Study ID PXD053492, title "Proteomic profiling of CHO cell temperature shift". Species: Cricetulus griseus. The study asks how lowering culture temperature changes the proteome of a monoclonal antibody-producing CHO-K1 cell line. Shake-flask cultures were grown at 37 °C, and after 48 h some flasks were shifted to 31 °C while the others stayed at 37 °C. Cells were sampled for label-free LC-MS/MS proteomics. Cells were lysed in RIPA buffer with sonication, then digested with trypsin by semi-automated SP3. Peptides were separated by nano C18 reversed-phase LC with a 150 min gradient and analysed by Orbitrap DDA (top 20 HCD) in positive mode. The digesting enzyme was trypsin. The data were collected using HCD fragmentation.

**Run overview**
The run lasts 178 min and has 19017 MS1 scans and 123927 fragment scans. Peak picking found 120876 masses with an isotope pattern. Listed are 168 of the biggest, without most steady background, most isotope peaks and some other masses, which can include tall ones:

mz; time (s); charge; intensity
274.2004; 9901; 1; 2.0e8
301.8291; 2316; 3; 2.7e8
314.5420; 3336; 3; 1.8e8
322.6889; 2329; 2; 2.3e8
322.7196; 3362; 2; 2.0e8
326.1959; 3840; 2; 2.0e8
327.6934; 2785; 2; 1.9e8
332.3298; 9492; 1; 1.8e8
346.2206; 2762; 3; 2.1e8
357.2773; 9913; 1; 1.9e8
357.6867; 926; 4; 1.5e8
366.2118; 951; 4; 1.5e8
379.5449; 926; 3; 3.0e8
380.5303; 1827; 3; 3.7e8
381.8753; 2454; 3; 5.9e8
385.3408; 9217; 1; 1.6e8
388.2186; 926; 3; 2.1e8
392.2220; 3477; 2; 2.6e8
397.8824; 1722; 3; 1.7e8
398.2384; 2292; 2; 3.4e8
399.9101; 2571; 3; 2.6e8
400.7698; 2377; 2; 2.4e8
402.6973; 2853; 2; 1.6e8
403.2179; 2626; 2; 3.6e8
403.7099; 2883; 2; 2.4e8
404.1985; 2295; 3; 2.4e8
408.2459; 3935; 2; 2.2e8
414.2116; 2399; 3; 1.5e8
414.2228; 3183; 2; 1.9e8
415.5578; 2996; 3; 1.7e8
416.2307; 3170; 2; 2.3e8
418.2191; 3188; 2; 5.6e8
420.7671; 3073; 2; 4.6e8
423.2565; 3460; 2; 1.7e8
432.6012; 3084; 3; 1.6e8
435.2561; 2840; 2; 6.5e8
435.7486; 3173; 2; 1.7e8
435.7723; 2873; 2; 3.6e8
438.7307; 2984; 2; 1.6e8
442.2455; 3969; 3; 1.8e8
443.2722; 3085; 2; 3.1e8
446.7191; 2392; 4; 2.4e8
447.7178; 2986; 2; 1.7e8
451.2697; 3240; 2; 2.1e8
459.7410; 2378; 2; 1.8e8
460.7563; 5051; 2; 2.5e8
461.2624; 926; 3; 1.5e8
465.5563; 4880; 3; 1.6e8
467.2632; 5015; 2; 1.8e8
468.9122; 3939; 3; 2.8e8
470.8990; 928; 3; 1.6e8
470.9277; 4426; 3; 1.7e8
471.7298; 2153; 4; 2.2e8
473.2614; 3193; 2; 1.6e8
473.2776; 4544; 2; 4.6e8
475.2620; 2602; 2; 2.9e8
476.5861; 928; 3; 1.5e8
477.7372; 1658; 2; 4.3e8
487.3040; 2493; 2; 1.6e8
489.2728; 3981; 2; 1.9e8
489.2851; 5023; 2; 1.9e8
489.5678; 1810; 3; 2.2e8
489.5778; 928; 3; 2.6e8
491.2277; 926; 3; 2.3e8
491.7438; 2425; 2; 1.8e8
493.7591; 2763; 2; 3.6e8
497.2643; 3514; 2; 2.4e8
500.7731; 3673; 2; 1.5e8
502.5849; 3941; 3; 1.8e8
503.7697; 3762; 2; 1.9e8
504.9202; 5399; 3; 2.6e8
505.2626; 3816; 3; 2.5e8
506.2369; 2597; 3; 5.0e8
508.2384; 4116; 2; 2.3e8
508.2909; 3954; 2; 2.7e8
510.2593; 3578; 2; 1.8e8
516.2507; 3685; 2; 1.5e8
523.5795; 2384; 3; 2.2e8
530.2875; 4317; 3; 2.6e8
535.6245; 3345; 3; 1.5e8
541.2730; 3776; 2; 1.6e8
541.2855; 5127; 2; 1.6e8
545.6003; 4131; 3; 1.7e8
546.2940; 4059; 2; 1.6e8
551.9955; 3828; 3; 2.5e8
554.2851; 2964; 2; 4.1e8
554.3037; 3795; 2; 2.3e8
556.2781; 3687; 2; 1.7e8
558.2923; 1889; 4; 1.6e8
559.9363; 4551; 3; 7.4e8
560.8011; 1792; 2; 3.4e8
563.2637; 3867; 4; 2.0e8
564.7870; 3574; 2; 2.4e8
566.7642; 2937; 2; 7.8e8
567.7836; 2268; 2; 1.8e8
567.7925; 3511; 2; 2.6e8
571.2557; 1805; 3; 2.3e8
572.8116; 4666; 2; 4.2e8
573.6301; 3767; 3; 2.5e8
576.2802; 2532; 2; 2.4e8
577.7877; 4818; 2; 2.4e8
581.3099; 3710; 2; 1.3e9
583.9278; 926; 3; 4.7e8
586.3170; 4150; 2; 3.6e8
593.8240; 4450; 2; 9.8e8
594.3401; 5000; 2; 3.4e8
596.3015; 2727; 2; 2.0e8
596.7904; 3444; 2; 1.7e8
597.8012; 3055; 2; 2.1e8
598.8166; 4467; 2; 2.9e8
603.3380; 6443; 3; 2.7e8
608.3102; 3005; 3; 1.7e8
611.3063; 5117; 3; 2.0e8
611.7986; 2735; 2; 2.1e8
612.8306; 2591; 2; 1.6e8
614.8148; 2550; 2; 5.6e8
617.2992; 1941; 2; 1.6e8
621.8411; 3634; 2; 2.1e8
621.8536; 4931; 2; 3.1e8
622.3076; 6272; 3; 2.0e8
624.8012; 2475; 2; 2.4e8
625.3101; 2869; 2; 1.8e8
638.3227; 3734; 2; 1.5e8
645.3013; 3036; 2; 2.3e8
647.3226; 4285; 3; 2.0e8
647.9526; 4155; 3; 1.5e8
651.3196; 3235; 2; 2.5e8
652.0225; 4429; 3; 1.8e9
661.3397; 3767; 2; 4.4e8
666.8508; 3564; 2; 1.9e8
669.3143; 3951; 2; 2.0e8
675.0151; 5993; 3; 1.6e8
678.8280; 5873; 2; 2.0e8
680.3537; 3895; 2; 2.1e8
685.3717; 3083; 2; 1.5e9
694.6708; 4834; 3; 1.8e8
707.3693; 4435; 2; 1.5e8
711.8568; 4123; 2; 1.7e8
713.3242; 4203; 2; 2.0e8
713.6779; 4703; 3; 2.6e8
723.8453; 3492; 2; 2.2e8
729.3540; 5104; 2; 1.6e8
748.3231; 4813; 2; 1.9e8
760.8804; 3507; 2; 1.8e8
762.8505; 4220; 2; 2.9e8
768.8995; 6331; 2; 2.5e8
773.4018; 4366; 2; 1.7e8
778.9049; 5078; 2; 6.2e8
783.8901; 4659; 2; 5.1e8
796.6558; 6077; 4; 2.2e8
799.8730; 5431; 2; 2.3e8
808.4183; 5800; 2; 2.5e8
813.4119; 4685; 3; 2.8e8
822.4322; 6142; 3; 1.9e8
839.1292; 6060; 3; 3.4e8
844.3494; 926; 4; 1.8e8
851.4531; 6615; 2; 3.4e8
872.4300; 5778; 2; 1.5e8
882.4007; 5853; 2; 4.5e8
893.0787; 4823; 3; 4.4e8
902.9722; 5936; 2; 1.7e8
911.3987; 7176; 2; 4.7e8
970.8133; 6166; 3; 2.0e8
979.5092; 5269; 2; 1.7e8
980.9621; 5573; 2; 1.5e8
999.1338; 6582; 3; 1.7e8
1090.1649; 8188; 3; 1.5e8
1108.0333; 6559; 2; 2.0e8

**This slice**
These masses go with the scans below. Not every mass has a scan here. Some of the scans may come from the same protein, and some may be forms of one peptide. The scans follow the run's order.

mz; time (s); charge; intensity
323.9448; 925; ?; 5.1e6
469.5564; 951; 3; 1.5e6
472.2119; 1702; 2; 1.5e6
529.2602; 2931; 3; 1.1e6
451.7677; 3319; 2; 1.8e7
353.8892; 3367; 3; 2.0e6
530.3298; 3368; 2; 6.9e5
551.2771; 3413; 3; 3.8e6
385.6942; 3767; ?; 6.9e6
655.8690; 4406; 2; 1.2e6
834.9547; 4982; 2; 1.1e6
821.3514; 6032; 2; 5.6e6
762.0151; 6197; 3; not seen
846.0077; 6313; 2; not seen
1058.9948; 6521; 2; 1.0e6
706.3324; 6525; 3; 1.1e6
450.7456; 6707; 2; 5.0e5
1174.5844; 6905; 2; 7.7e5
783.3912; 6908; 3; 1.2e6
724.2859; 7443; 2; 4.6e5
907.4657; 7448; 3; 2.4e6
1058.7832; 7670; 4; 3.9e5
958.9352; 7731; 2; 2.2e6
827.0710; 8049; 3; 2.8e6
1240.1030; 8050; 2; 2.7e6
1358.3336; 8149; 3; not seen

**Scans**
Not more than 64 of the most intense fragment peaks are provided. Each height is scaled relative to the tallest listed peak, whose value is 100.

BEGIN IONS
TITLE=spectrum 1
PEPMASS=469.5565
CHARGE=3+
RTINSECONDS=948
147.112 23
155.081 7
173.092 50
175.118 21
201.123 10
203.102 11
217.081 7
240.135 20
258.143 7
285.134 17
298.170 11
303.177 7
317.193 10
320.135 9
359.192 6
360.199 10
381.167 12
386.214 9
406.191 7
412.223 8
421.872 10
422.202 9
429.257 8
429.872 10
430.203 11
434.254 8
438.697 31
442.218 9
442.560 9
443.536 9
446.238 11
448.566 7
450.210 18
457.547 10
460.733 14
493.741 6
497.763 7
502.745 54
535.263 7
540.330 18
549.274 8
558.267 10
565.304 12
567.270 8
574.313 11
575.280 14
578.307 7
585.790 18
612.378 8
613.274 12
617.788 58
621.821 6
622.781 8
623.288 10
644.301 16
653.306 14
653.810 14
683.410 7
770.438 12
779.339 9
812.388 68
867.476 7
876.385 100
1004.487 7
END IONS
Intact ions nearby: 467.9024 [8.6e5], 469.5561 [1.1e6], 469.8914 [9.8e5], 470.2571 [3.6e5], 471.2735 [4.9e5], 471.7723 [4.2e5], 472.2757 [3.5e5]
Match: TATEKPGM(ox)EEAAR
Conf.: 99%
Protein: NADPH:adrenodoxin oxidoreductase, mitochondrial (Fdxr, A0A8C2LAK7)
Labelled peaks:
b2-H2O: 155.081
b2: 173.092
y1: 175.118
int EK-H2O: 240.135
int EK: 258.143
y3: 317.193
int TEK: 359.192
y7-H2O++: 381.167
y8++: 438.697
y4: 446.238
y9-H2O++: 493.741
y9++: 502.745
y10-CH4SO++: 535.263
y10-H2O++: 558.267
y10++: 567.270
y5: 575.280
y11-CH4SO++: 585.790
y11++: 617.788
y12-H2O++: 644.301
y12++: 653.306
y12++ isotope: 653.810
y7: 779.339
y8-CH4SO: 812.388
y8: 876.385
y9: 1004.487

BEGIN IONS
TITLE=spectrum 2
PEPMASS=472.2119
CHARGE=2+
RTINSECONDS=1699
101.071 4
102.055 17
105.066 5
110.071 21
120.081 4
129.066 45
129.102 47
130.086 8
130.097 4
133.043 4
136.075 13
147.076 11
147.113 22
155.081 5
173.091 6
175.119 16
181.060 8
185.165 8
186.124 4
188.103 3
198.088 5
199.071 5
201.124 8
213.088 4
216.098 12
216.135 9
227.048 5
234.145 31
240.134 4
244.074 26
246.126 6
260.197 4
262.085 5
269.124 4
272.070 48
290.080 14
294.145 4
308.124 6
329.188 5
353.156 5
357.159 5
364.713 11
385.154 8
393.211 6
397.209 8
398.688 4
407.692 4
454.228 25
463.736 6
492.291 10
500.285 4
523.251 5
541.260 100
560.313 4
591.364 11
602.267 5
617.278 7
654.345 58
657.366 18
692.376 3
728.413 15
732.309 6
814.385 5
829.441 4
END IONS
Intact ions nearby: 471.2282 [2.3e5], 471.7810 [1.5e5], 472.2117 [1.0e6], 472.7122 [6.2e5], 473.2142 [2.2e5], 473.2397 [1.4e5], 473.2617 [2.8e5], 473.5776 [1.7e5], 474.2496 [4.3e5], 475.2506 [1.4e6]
Match: EC(cam)ISGYSK
Conf.: 99%
Protein: Protein disulfide isomerase CRELD2 (CRELD2, Q60438)
Labelled peaks:
a1: 102.055
y1-H2O: 129.102
y1-NH3: 130.086
C(cam) immonium: 133.043
Y immonium: 136.075
y1: 147.113
int IS: 201.124
y2-H2O: 216.135
y2: 234.145
a2: 262.085
b2-H2O: 272.070
b2: 290.080
int SGY: 308.124
b3-H2O: 385.154
y3: 397.209
y7-H2O++: 398.688
y7++: 407.692
y4: 454.228
y5-H2O: 523.251
y5: 541.260
y6: 654.345

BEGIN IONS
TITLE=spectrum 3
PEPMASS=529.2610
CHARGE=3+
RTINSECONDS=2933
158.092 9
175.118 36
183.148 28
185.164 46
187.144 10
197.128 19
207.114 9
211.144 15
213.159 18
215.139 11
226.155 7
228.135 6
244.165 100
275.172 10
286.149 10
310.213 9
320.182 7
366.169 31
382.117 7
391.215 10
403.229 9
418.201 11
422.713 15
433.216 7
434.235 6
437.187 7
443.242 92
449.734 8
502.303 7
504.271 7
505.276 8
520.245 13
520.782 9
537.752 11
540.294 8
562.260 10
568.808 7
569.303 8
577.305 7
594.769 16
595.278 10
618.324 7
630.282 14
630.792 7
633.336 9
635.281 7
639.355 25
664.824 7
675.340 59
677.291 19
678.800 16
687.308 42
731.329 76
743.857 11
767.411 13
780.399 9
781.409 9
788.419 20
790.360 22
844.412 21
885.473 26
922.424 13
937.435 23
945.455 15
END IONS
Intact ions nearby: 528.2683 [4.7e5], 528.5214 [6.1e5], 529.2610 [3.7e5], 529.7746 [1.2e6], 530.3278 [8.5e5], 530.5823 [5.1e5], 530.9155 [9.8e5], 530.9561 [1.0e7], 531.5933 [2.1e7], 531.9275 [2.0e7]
Match: VLNAGGHFIDENGSR
Conf.: 99%
Protein: UDP-N-acetylhexosamine pyrophosphorylase (Uap1, A0A9J7G2E2)
Labelled peaks:
y1-NH3: 158.092
y1: 175.118
a2: 185.164
b2: 213.159
y4: 433.216
y9++: 537.752
y5: 562.260
y11++: 594.769
y12++: 630.282
y6: 677.291
y13-NH3++: 678.800
y13++: 687.308
y14++: 743.857
y7: 790.360
y8: 937.435

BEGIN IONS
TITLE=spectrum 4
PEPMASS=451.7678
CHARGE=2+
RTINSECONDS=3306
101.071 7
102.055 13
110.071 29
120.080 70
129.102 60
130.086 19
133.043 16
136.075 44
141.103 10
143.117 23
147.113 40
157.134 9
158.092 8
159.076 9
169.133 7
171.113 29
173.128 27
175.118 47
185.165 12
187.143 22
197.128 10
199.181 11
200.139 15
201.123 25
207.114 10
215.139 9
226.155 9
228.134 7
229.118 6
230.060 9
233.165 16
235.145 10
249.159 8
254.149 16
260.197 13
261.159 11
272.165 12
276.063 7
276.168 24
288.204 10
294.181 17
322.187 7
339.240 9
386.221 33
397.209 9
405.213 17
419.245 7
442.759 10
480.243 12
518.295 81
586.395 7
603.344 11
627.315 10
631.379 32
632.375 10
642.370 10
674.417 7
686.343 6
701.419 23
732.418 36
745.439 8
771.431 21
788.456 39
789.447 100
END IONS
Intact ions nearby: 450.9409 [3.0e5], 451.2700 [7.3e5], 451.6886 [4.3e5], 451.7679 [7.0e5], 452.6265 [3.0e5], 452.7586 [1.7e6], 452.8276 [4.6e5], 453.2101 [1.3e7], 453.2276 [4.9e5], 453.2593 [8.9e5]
Match: IGTLLETR
Conf.: 99%
Protein: Phosphoinositide phospholipase C (Plcz1, A0A9J7GKS2)
Labelled peaks:
E immonium: 102.055
a2: 143.117
y1-NH3: 158.092
b2: 171.113
y1: 175.118
b3-H2O: 254.149
b3: 272.165
y2: 276.168
y7-H2O++: 386.221
y3: 405.213
p-H2O++: 442.759
y4: 518.295
y5: 631.379
y6: 732.418
y7-H2O: 771.431
y7: 789.447

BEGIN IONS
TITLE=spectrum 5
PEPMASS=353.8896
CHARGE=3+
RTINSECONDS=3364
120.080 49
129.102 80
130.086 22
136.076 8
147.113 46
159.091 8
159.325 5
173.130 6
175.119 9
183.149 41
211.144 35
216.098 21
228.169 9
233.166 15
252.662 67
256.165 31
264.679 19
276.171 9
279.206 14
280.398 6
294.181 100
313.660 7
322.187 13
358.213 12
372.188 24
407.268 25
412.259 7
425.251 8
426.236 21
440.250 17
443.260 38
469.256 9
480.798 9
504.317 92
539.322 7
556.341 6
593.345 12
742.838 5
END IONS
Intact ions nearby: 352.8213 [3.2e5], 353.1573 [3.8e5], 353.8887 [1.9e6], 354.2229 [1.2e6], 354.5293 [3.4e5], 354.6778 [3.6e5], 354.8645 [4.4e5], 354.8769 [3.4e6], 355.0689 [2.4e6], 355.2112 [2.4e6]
Match: VKTNLPIFK
Conf.: 99%
Protein: Sorting nexin-3 (Snx3, A0A9J7FI12)
Labelled peaks:
F immonium: 120.080
y1-H2O: 129.102
y1-NH3: 130.086
y1: 147.113
b2-NH3: 211.144
int TN: 216.098
b2: 228.169
y4++: 252.662
y2-H2O: 276.171
y2: 294.181
int PIF: 358.213
y3: 407.268
b4-H2O: 425.251
b4-NH3: 426.236
b4: 443.260
y8++: 480.798
y4: 504.317
b5-NH3: 539.322
b5: 556.341

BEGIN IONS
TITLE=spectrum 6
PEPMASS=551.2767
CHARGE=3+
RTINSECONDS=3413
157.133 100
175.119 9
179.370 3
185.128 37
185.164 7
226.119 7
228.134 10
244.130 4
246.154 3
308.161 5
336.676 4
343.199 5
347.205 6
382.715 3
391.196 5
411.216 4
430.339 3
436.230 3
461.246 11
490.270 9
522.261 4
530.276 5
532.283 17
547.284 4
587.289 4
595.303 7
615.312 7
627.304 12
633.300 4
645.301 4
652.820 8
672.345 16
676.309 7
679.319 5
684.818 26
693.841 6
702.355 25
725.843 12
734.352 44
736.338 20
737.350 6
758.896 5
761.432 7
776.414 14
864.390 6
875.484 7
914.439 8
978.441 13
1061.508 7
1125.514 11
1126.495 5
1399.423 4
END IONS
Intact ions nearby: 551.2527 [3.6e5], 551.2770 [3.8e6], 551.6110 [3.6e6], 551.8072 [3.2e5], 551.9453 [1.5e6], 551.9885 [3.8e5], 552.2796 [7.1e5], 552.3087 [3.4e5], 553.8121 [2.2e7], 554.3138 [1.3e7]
Match: ALVDKFNQGM(ox)ANTAR
Conf.: 99%
Protein: Protein disulfide isomerase CRELD2 (CRELD2, Q60438)
Labelled peaks:
a2: 157.133
y1: 175.119
b2: 185.128
int DK: 244.130
y2: 246.154
int VDK: 343.199
y3: 347.205
int DKF: 391.196
y4: 461.246
y5: 532.283
b11-H2O++: 587.289
y11-CH4SO++: 595.303
y11++: 627.304
y12-CH4SO++: 652.820
y7-CH4SO: 672.345
y12-NH3++: 676.309
y6: 679.319
y12++: 684.818
y13-CH4SO++: 702.355
y13-NH3++: 725.843
y13++: 734.352
y7: 736.338
y8: 864.390
y9-CH4SO: 914.439
y9: 978.441
y10-CH4SO: 1061.508
y10: 1125.514

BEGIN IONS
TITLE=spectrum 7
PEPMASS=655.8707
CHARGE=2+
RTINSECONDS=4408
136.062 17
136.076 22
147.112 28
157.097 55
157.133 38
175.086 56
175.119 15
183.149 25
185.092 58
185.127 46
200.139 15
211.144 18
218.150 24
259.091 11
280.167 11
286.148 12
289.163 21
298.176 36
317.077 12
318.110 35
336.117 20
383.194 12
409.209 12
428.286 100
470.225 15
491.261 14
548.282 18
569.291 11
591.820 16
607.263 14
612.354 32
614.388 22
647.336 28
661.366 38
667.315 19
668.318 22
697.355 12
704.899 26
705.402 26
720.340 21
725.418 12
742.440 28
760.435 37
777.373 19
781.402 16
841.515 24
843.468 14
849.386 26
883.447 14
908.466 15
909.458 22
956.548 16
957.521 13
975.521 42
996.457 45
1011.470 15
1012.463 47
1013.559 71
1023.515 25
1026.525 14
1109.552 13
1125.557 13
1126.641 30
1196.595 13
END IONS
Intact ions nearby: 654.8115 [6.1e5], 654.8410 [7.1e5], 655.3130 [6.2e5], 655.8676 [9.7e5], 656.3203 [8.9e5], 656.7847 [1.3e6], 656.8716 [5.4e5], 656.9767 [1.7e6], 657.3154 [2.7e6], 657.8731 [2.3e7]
Match: SPLGDVQSVPLAK
Conf.: 99%
Protein: Inner centromere protein (Incenp, A0A9J7FNU5)
Labelled peaks:
y1: 147.112
a2: 157.097
b2: 185.092
y2-H2O: 200.139
y2: 218.150
b3-H2O: 280.167
b3: 298.176
int PLGD: 383.194
y4: 428.286
b5: 470.225
b6: 569.291
y12++: 612.354
y6: 614.388
b7: 697.355
y7-NH3: 725.418
y7: 742.440
y8: 841.515
b9: 883.447
y9: 956.548
y10: 1013.559
y11: 1126.641

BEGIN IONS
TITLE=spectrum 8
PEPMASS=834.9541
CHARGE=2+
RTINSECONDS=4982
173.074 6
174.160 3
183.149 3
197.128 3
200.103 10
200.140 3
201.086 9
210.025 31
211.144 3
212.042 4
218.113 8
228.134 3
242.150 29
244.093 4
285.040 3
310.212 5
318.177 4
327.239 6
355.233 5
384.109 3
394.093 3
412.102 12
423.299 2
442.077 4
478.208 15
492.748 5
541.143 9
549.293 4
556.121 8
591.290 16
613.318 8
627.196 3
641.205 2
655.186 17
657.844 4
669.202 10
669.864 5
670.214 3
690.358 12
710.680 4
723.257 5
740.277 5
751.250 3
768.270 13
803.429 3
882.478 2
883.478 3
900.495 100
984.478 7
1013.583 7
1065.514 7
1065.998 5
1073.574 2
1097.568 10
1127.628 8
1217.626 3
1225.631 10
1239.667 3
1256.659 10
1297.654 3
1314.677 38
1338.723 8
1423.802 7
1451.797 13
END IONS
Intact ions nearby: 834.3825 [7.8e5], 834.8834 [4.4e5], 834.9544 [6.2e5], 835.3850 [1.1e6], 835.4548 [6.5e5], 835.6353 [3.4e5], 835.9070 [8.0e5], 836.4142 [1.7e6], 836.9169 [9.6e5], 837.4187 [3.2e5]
Match: AGLLPSGPRPGYTAIQA
Conf.: 90%
Protein: NADPH:adrenodoxin oxidoreductase, mitochondrial (Fdxr, A0A8C2LAK7)
Labelled peaks:
y2-H2O: 200.103
y2-NH3: 201.086
y2: 218.113
b3: 242.150
a4: 327.239
b4: 355.233
y13++: 657.844
b14++: 669.864
y10: 1073.574
y12: 1217.626
y13-NH3: 1297.654
y13: 1314.677
b14: 1338.723
a15: 1423.802
b15: 1451.797

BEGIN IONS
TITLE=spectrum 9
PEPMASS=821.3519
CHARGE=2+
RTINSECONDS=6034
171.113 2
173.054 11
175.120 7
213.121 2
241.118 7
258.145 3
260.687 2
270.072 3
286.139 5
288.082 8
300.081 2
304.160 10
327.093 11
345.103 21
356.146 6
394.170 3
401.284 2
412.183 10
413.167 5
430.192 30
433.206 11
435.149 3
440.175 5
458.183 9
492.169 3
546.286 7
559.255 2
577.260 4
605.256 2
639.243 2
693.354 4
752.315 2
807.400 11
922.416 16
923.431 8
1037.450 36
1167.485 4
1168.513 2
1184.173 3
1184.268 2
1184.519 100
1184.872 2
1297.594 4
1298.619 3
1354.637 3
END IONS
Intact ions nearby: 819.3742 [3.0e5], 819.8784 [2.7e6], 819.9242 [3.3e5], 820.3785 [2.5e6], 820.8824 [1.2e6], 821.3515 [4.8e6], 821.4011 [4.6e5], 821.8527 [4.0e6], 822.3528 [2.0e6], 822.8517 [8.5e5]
Match: GDDGIFDDNFIEER
Conf.: 99%
Protein: Sorting nexin-3 (Snx3, A0A9J7FI12)
Labelled peaks:
int GI: 171.113
b2: 173.054
y1: 175.120
b3-H2O: 270.072
int DGI: 286.139
b3: 288.082
y2: 304.160
b4-H2O: 327.093
b4: 345.103
a5: 430.192
y3: 433.206
b5-H2O: 440.175
b5: 458.183
int FDDN: 492.169
y4: 546.286
a6: 577.260
b6: 605.256
y5: 693.354
y6: 807.400
y7: 922.416
y8: 1037.450
y9-NH3: 1167.485
y9: 1184.519
y10: 1297.594
y11: 1354.637

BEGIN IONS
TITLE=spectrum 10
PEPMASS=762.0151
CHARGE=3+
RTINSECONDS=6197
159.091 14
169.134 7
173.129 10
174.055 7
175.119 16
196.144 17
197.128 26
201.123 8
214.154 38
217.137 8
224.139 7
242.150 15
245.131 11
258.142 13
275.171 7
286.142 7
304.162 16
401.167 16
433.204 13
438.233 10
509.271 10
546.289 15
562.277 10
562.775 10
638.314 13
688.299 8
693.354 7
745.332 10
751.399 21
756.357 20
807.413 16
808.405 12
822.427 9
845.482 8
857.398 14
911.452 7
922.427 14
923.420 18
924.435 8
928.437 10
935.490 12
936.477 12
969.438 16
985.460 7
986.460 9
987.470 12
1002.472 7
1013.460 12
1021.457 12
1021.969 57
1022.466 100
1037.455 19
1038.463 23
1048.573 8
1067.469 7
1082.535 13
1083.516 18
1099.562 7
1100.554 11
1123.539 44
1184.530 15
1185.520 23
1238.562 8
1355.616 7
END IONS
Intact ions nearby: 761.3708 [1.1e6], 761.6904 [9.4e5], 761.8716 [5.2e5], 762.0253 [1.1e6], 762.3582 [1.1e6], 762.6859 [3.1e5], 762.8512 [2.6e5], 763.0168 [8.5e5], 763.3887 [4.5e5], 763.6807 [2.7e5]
Match: QLPFR(cit)GDDGIFDDNFIEER
Conf.: 20%
Other possibilities: QLPFRGDDGIFDDNFIEER picked at isotope +1 - 10%
Protein: Sorting nexin-3 (Snx3, A0A9J7FI12), if the peptide is right
Labelled peaks under the best match:
y1: 175.119
a2: 214.154
b2-H2O: 224.139
b2: 242.150
int DGI: 286.142
y2: 304.162
int DDGI: 401.167
y3: 433.204
y4: 546.289
y5: 693.354
p-NH3+++: 756.357
y6: 807.413
y7: 922.427
b9-H2O: 969.438
b9: 987.470
y17-NH3++: 1013.460
y17++: 1021.969
y17++ isotope: 1022.466
y8: 1037.455
y8 isotope: 1038.463
b10-H2O: 1082.535
b10-NH3: 1083.516
b10: 1100.554
y9: 1184.530

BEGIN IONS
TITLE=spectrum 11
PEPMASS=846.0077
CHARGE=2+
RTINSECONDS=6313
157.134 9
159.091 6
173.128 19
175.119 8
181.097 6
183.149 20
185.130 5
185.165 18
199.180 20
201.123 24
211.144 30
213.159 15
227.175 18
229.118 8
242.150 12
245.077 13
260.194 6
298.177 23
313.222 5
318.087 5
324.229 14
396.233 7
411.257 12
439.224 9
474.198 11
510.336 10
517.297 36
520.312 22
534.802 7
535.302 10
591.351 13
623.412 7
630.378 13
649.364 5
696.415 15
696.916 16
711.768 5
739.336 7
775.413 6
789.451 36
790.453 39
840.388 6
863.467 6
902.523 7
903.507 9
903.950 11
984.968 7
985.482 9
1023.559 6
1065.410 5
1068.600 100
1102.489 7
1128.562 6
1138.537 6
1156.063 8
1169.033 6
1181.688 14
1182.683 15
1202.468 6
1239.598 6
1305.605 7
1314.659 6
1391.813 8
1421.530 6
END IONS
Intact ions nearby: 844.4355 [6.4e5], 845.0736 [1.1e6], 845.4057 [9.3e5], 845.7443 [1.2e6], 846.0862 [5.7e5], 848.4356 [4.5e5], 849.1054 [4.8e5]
Match: VLSPILPNNILPTTAK
Conf.: 90%
Protein: Inner centromere protein (Incenp, A0A9J7FNU5)
Labelled peaks:
a2: 185.165
y2-NH3: 201.123
b2: 213.159
int LSP: 298.177
int PIL: 324.229
int LSPI: 411.257
b5: 510.336
y5: 517.297
y10++: 534.802
y11++: 591.351
b6: 623.412
y6: 630.378
int PILPNN: 649.364
y13++: 696.415
y13++ isotope: 696.916
y10: 1068.600
y11: 1181.688
y11 isotope: 1182.683
y13: 1391.813

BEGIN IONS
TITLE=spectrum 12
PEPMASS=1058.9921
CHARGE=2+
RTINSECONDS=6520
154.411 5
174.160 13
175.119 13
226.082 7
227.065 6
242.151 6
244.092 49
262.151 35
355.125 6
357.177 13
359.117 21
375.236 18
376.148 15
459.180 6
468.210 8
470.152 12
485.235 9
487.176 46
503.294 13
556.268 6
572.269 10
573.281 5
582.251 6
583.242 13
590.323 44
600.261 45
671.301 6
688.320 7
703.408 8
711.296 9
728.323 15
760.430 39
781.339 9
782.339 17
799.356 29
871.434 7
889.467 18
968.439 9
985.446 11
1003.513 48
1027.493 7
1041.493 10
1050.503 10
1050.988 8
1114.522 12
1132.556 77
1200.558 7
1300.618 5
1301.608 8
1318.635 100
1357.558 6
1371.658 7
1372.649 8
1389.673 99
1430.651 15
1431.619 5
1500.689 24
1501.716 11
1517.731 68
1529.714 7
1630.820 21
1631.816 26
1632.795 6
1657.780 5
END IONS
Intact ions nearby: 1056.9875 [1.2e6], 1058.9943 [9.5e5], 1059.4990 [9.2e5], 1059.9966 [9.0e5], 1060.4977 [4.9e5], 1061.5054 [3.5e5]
Match: DQDQLQAWENEGLSQISR
Conf.: 99%
Protein: UDP-N-acetylhexosamine pyrophosphorylase (Uap1, A0A9J7G2E2)
Labelled peaks:
y1: 175.119
b2-H2O: 226.082
b2-NH3: 227.065
int QL: 242.151
b2: 244.092
y2: 262.151
int DQL: 357.177
b3: 359.117
y3: 375.236
a4: 459.180
b4-NH3: 470.152
int QDQL: 485.235
b4: 487.176
y4: 503.294
a5: 572.269
b5-H2O: 582.251
y5: 590.323
b5: 600.261
y6: 703.408
b6-NH3: 711.296
b6: 728.323
y7: 760.430
b7-H2O: 781.339
b7: 799.356
y15-NH3++: 871.434
y8: 889.467
y9: 1003.513
y10: 1132.556
y11-H2O: 1300.618
y11-NH3: 1301.608
y11: 1318.635
b11: 1357.558
y12-H2O: 1371.658
y12-NH3: 1372.649
y12: 1389.673
y13: 1517.731
y14: 1630.820
y14 isotope: 1631.816

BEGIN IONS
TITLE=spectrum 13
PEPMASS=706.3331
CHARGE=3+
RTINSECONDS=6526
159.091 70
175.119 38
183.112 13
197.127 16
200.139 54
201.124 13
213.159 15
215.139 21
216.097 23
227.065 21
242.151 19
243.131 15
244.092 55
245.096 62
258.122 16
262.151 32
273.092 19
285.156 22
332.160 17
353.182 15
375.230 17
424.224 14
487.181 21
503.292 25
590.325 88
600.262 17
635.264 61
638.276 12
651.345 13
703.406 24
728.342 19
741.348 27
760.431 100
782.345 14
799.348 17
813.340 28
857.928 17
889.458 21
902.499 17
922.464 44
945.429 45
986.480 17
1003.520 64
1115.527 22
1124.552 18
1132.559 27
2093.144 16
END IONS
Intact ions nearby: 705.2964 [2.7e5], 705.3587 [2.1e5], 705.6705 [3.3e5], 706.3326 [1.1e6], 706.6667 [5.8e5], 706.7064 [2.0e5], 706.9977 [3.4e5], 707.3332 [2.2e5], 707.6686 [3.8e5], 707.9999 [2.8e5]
Same neutral mass as scan 12, in a different charge state and at about the same time. The peaks in common include scan 12's y2, y3, y4, y5, y6, y7, y9 and y10.
Match: DQDQLQAWENEGLSQISR
Conf.: 99%
Protein: UDP-N-acetylhexosamine pyrophosphorylase (Uap1, A0A9J7G2E2)
Labelled peaks:
W immonium: 159.091
y1: 175.119
int LS-H2O: 183.112
int LS: 201.124
a2: 216.097
b2-NH3: 227.065
int QL: 242.151
b2: 244.092
int AW: 258.122
y2: 262.151
y3: 375.230
b4: 487.181
y4: 503.292
y5: 590.325
b5: 600.262
y6: 703.406
y7: 760.431
b7: 799.348
y9-NH3: 986.480
y9: 1003.520
y10-NH3: 1115.527
y10: 1132.559

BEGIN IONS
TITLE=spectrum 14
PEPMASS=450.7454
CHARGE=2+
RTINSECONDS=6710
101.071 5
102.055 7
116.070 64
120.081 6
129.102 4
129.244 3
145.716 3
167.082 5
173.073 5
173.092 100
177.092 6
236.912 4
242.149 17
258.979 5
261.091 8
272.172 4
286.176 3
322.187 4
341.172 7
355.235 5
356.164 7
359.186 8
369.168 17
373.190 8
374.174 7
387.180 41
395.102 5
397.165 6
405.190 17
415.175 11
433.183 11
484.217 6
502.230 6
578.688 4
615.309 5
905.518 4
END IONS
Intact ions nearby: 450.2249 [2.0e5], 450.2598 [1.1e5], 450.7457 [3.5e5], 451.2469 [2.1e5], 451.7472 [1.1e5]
Match: EMLQLLGP
Conf.: 99%
Protein: NADPH:adrenodoxin oxidoreductase, mitochondrial (Fdxr, A0A8C2LAK7)
Labelled peaks:
Q immonium: 101.071
a1: 102.055
y1: 116.070
y2: 173.092
int LQ: 242.149
b2: 261.091
y3: 286.176
int LQL: 355.235
b3-H2O: 356.164
int MLQ: 373.190
b3: 374.174
b4-H2O: 484.217
b4: 502.230
b5: 615.309

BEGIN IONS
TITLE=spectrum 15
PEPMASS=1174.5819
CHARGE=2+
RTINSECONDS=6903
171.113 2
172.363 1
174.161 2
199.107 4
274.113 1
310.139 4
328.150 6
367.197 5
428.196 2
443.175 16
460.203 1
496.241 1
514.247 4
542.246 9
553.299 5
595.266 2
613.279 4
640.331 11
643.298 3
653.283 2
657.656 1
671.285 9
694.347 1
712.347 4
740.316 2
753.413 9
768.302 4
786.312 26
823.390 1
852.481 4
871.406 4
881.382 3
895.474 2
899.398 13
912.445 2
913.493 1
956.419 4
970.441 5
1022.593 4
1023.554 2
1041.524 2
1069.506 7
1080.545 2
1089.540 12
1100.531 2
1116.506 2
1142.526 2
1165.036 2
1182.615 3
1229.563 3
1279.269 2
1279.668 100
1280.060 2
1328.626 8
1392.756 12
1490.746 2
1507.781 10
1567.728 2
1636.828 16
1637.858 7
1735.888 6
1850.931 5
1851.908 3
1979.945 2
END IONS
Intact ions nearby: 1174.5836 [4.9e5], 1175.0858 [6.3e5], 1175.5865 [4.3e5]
Match: AVPTEDVEDIPC(cam)GLVLSSVGYK
Conf.: 99%
Protein: NADPH:adrenodoxin oxidoreductase, mitochondrial (Fdxr, A0A8C2LAK7)
Labelled peaks:
b2: 171.113
int PT: 199.107
int PTE-H2O: 310.139
int PTE: 328.150
y3: 367.197
int IPC(cam)G: 428.196
int PTED: 443.175
int PTEDV: 542.246
y5: 553.299
b6-H2O: 595.266
b6: 613.279
y6: 640.331
int PTEDVE: 671.285
b7-H2O: 694.347
b7: 712.347
y7: 753.413
b8-H2O: 823.390
y8: 852.481
b9: 956.419
y10: 1022.593
b10: 1069.506
y20-H2O++: 1080.545
y20++: 1089.540
y11: 1182.615
y12: 1279.668
y13: 1392.756
y14-NH3: 1490.746
y14: 1507.781
y15: 1636.828
y16: 1735.888
y17: 1850.931
y18: 1979.945

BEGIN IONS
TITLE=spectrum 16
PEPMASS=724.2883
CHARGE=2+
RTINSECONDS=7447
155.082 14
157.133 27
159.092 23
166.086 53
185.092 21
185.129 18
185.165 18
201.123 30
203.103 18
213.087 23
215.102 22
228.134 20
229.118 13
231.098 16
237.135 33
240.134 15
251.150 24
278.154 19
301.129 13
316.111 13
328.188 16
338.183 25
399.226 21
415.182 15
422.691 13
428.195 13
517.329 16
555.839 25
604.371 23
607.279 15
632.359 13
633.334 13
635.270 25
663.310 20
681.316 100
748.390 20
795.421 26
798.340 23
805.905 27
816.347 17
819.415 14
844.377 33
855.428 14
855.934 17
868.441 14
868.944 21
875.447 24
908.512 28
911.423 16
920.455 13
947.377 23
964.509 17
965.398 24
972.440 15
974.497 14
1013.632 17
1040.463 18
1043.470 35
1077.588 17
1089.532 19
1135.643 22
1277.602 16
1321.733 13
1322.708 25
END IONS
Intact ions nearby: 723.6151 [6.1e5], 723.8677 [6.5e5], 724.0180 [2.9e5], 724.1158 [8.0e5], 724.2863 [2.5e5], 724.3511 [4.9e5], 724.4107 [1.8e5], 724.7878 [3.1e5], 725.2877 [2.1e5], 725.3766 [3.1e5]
Match: GPLC(cam)IDC(cam)MDGYF
Conf.: 80%
Protein: Protein disulfide isomerase CRELD2 (CRELD2, Q60438), if the peptide is right
Labelled peaks:
b2: 155.082
y1: 166.086
b4: 428.195
b8: 947.377

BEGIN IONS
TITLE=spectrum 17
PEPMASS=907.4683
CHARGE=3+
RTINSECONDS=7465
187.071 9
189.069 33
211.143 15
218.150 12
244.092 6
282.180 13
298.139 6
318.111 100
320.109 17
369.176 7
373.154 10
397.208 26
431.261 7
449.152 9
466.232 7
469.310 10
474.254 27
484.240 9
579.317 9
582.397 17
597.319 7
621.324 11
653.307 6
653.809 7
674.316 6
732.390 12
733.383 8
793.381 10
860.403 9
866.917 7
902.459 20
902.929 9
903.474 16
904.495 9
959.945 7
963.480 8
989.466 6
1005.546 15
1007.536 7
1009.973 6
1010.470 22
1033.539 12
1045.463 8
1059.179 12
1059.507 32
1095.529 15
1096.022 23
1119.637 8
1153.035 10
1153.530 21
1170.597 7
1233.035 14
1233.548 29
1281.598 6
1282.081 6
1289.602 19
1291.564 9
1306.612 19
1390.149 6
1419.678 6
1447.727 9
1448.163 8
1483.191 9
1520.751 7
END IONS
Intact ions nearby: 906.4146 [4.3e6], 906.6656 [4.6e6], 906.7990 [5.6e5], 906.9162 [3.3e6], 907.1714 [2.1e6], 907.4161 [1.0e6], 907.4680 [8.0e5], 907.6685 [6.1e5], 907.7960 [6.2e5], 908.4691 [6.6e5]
Match: IKNIIPFDQMTIDDLNEVFPETK
Conf.: 90%
Protein: ATP synthase peripheral stalk subunit d, mitochondrial (Atp5pd, G3GTF9)
Labelled peaks:
b4: 469.310
y4: 474.254
b5: 582.397
y5: 621.324
y11++: 653.809
y8: 963.480
y11-NH3: 1289.602
y11: 1306.612
y12: 1419.678
y13: 1520.751
Further peaks fit a co-eluting peptide: MGEMPLADSILC(cam)DGLTDAFHNYHMGITAENVAK (4+), giving b2 189.069, y2 218.150, b3 318.111, y4 431.261, b4 449.152, y7 732.390, b10 1045.463, y11 1170.597

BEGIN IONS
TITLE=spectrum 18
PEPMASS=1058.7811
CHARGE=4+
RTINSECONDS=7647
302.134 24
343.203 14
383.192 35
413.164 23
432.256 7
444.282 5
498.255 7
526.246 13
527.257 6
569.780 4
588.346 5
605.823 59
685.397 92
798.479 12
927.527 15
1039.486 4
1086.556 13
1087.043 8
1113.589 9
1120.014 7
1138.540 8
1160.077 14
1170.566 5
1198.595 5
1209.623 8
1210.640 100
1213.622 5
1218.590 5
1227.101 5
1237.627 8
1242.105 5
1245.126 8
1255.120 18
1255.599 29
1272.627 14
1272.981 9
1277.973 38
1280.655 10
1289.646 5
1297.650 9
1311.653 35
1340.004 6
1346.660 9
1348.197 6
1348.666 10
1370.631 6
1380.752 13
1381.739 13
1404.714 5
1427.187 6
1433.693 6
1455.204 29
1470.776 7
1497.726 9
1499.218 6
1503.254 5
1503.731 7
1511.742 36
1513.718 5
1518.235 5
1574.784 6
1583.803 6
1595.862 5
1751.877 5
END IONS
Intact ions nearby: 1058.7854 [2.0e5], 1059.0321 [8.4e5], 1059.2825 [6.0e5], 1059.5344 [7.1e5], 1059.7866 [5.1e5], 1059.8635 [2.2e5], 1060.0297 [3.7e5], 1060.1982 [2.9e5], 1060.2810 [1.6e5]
Match: DVSVPELQEAYHAVVLSYGAEDHQTLGIPGEELPGVVSAR
Conf.: 90%
Protein: NADPH:adrenodoxin oxidoreductase, mitochondrial (Fdxr, A0A8C2LAK7)
Labelled peaks:
b3: 302.134
y7++: 343.203
b4-H2O: 383.192
int PGEE: 413.164
y4: 432.256
b5: 498.255
int PGEEL: 526.246
y6: 588.346
y12++: 605.823
y7: 685.397
y8: 798.479
y9: 927.527
y11: 1113.589
y12: 1210.640
b23++: 1255.599
y36+++: 1277.973
y25-NH3++: 1289.646
y38+++: 1340.004
y14: 1380.752
b27++: 1455.204
b28++: 1511.742

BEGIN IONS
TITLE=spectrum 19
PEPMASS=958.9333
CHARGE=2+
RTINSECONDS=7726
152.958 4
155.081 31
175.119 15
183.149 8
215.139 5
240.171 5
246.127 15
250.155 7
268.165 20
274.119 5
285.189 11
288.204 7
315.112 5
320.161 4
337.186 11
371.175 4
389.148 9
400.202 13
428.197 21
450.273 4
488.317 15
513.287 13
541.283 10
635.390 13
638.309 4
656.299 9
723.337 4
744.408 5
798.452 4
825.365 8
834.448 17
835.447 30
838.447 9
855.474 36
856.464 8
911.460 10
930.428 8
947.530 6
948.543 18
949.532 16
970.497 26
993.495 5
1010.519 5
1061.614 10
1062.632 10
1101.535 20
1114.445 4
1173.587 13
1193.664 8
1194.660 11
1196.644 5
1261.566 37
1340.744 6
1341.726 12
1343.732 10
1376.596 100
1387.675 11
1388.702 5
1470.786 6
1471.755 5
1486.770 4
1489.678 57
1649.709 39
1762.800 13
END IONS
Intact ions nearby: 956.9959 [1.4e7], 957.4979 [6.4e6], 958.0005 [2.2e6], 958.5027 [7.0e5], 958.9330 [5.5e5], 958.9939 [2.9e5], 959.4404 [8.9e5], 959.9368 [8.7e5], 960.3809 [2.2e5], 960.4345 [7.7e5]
Match: GPLC(cam)IDC(cam)MDGYFSLLR
Conf.: 99%
Protein: Protein disulfide isomerase CRELD2 (CRELD2, Q60438)
Labelled peaks:
b2: 155.081
y1: 175.119
a3: 240.171
int LC(cam)-CO: 246.127
b3-H2O: 250.155
b3: 268.165
int LC(cam): 274.119
y2: 288.204
int PLC(cam): 371.175
int C(cam)ID: 389.148
a4: 400.202
b4: 428.197
y4: 488.317
a5: 513.287
b5: 541.283
y5: 635.390
b6-H2O: 638.309
b6: 656.299
y6: 798.452
y13++: 825.365
y7-NH3: 838.447
y7: 855.474
y15++: 930.428
y8: 970.497
y9: 1101.535
y10: 1261.566
y11: 1376.596
y12: 1489.678
y13: 1649.709
y14: 1762.800

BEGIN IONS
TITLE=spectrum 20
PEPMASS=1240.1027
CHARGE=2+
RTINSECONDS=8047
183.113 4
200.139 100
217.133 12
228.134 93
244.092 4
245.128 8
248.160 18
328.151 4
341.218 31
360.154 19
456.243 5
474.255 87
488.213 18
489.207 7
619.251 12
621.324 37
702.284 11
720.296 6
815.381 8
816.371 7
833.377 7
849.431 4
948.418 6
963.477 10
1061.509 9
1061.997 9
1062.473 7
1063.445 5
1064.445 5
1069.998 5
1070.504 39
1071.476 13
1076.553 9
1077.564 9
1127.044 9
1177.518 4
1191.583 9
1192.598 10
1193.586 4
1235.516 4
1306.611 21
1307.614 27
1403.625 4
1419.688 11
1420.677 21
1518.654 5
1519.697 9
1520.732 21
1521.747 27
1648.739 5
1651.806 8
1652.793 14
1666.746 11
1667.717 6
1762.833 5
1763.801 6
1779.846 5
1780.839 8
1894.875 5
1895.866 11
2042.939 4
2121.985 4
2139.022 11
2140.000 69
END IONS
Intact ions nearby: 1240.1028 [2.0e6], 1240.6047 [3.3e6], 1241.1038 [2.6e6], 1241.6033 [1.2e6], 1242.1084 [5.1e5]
Compared with scan 17, this peptide measures about 241.19 Da lighter. Shared peaks include scan 17's y4, y5, y8, y11, y12 and y13.
Match: NIIPFDQMTIDDLNEVFPETK
Conf.: 99%
Protein: ATP synthase peripheral stalk subunit d, mitochondrial (Atp5pd, G3GTF9)
Labelled peaks:
a2: 200.139
int PF-CO: 217.133
b2: 228.134
int DQ: 244.092
int PF: 245.128
y2: 248.160
int PET: 328.151
b3: 341.218
int PFD: 360.154
y4-H2O: 456.243
y4: 474.255
int PFDQ: 488.213
int PFDQM: 619.251
y5: 621.324
int PFDQMT: 720.296
y7: 849.431
y8: 963.477
y18++: 1069.998
y9: 1076.553
y9 isotope: 1077.564
y10: 1191.583
y11: 1306.611
y11 isotope: 1307.614
y12: 1419.688
y13: 1520.732
y13 isotope: 1521.747
y14: 1651.806
y15-NH3: 1762.833
y15: 1779.846
y15 isotope: 1780.839
y16: 1894.875
y18-NH3: 2121.985

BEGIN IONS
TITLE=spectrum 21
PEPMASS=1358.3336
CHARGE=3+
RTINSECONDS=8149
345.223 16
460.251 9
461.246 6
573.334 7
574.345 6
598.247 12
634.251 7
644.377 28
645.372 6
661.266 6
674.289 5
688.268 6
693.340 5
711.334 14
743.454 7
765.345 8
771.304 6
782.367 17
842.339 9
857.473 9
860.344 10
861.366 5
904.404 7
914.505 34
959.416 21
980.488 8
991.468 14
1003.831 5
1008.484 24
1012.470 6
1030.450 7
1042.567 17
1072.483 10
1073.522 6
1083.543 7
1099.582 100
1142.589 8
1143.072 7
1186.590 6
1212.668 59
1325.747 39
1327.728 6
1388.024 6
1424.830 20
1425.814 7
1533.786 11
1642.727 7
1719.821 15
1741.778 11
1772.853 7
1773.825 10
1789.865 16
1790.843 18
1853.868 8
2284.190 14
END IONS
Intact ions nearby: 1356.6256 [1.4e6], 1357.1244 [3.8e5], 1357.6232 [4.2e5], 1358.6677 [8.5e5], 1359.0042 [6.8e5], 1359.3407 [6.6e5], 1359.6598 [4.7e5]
Match: AFVGWYNGLPENQELAPDLSC(cam)DTAVILGQGNVALDVAR
Conf.: 90%
Protein: NADPH:adrenodoxin oxidoreductase, mitochondrial (Fdxr, A0A8C2LAK7)
Labelled peaks:
y3: 345.223
y4: 460.251
y5: 573.334
int PENQE: 598.247
y6: 644.377
int PENQEL: 711.334
y7: 743.454
y8: 857.473
y9: 914.505
b9-NH3: 991.468
b9: 1008.484
y10: 1042.567
y11: 1099.582
y22++: 1142.589
y12: 1212.668
y13: 1325.747
y14: 1424.830
b16-NH3: 1772.853
b16: 1789.865
y22: 2284.190

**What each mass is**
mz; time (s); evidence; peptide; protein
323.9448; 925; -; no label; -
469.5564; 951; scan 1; TATEKPGM(ox)EEAAR; Fdxr
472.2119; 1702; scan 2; EC(cam)ISGYSK; CRELD2
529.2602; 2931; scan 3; VLNAGGHFIDENGSR; Uap1
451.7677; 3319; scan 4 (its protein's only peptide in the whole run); IGTLLETR; Plcz1 (rests on one peptide)
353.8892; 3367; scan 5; VKTNLPIFK; Snx3
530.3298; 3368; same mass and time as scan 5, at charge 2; VKTNLPIFK; Snx3
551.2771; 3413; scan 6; ALVDKFNQGM(ox)ANTAR; CRELD2
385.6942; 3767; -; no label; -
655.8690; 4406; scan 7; SPLGDVQSVPLAK; Incenp
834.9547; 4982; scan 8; AGLLPSGPRPGYTAIQA; Fdxr
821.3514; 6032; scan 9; GDDGIFDDNFIEER; Snx3
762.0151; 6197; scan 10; QLPFR(cit)GDDGIFDDNFIEER (only a guess); Snx3, if the peptide is right
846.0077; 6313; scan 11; VLSPILPNNILPTTAK; Incenp
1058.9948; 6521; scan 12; DQDQLQAWENEGLSQISR; Uap1
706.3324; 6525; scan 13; DQDQLQAWENEGLSQISR; Uap1
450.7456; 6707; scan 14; EMLQLLGP; Fdxr
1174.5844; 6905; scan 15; AVPTEDVEDIPC(cam)GLVLSSVGYK; Fdxr
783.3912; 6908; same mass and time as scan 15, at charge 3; AVPTEDVEDIPC(cam)GLVLSSVGYK; Fdxr
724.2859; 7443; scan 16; GPLC(cam)IDC(cam)MDGYF (uncertain); CRELD2, if the peptide is right
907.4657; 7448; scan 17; IKNIIPFDQMTIDDLNEVFPETK; Atp5pd
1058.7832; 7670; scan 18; DVSVPELQEAYHAVVLSYGAEDHQTLGIPGEELPGVVSAR; Fdxr
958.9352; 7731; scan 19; GPLC(cam)IDC(cam)MDGYFSLLR; CRELD2
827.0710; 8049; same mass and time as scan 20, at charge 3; NIIPFDQMTIDDLNEVFPETK; Atp5pd
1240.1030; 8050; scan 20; NIIPFDQMTIDDLNEVFPETK; Atp5pd
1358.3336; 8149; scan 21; AFVGWYNGLPENQELAPDLSC(cam)DTAVILGQGNVALDVAR; Fdxr

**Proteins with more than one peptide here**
- Scans 1, 8, 14, 15, 18 and 21: 6 peptides of NADPH:adrenodoxin oxidoreductase, mitochondrial (Fdxr, A0A8C2LAK7). These scans cover residues 118-195, 285-297, 344-365, 429-445 and 486-493 of its 493 residues.
- Scans 2, 6 and 19: 3 peptides of Protein disulfide isomerase CRELD2 (CRELD2, Q60438). These scans cover residues 35-49, 173-188 and 275-282 of its 348 residues. Scan 16 may belong here too.
- Scans 3, 12 and 13: 2 peptides of UDP-N-acetylhexosamine pyrophosphorylase (Uap1, A0A9J7G2E2). These scans cover residues 128-145 and 478-492 of its 567 residues.
- Scans 5 and 9: 2 peptides of Sorting nexin-3 (Snx3, A0A9J7FI12). These scans cover residues 53-61 and 105-118 of its 162 residues. Scan 10 may belong here too.
- Scans 7 and 11: 2 peptides of Inner centromere protein (Incenp, A0A9J7FNU5). These scans cover residues 262-290 of its 865 residues.
- Scans 17 and 20: 2 peptides of ATP synthase peripheral stalk subunit d, mitochondrial (Atp5pd, G3GTF9). These scans cover residues 122-144 of its 161 residues.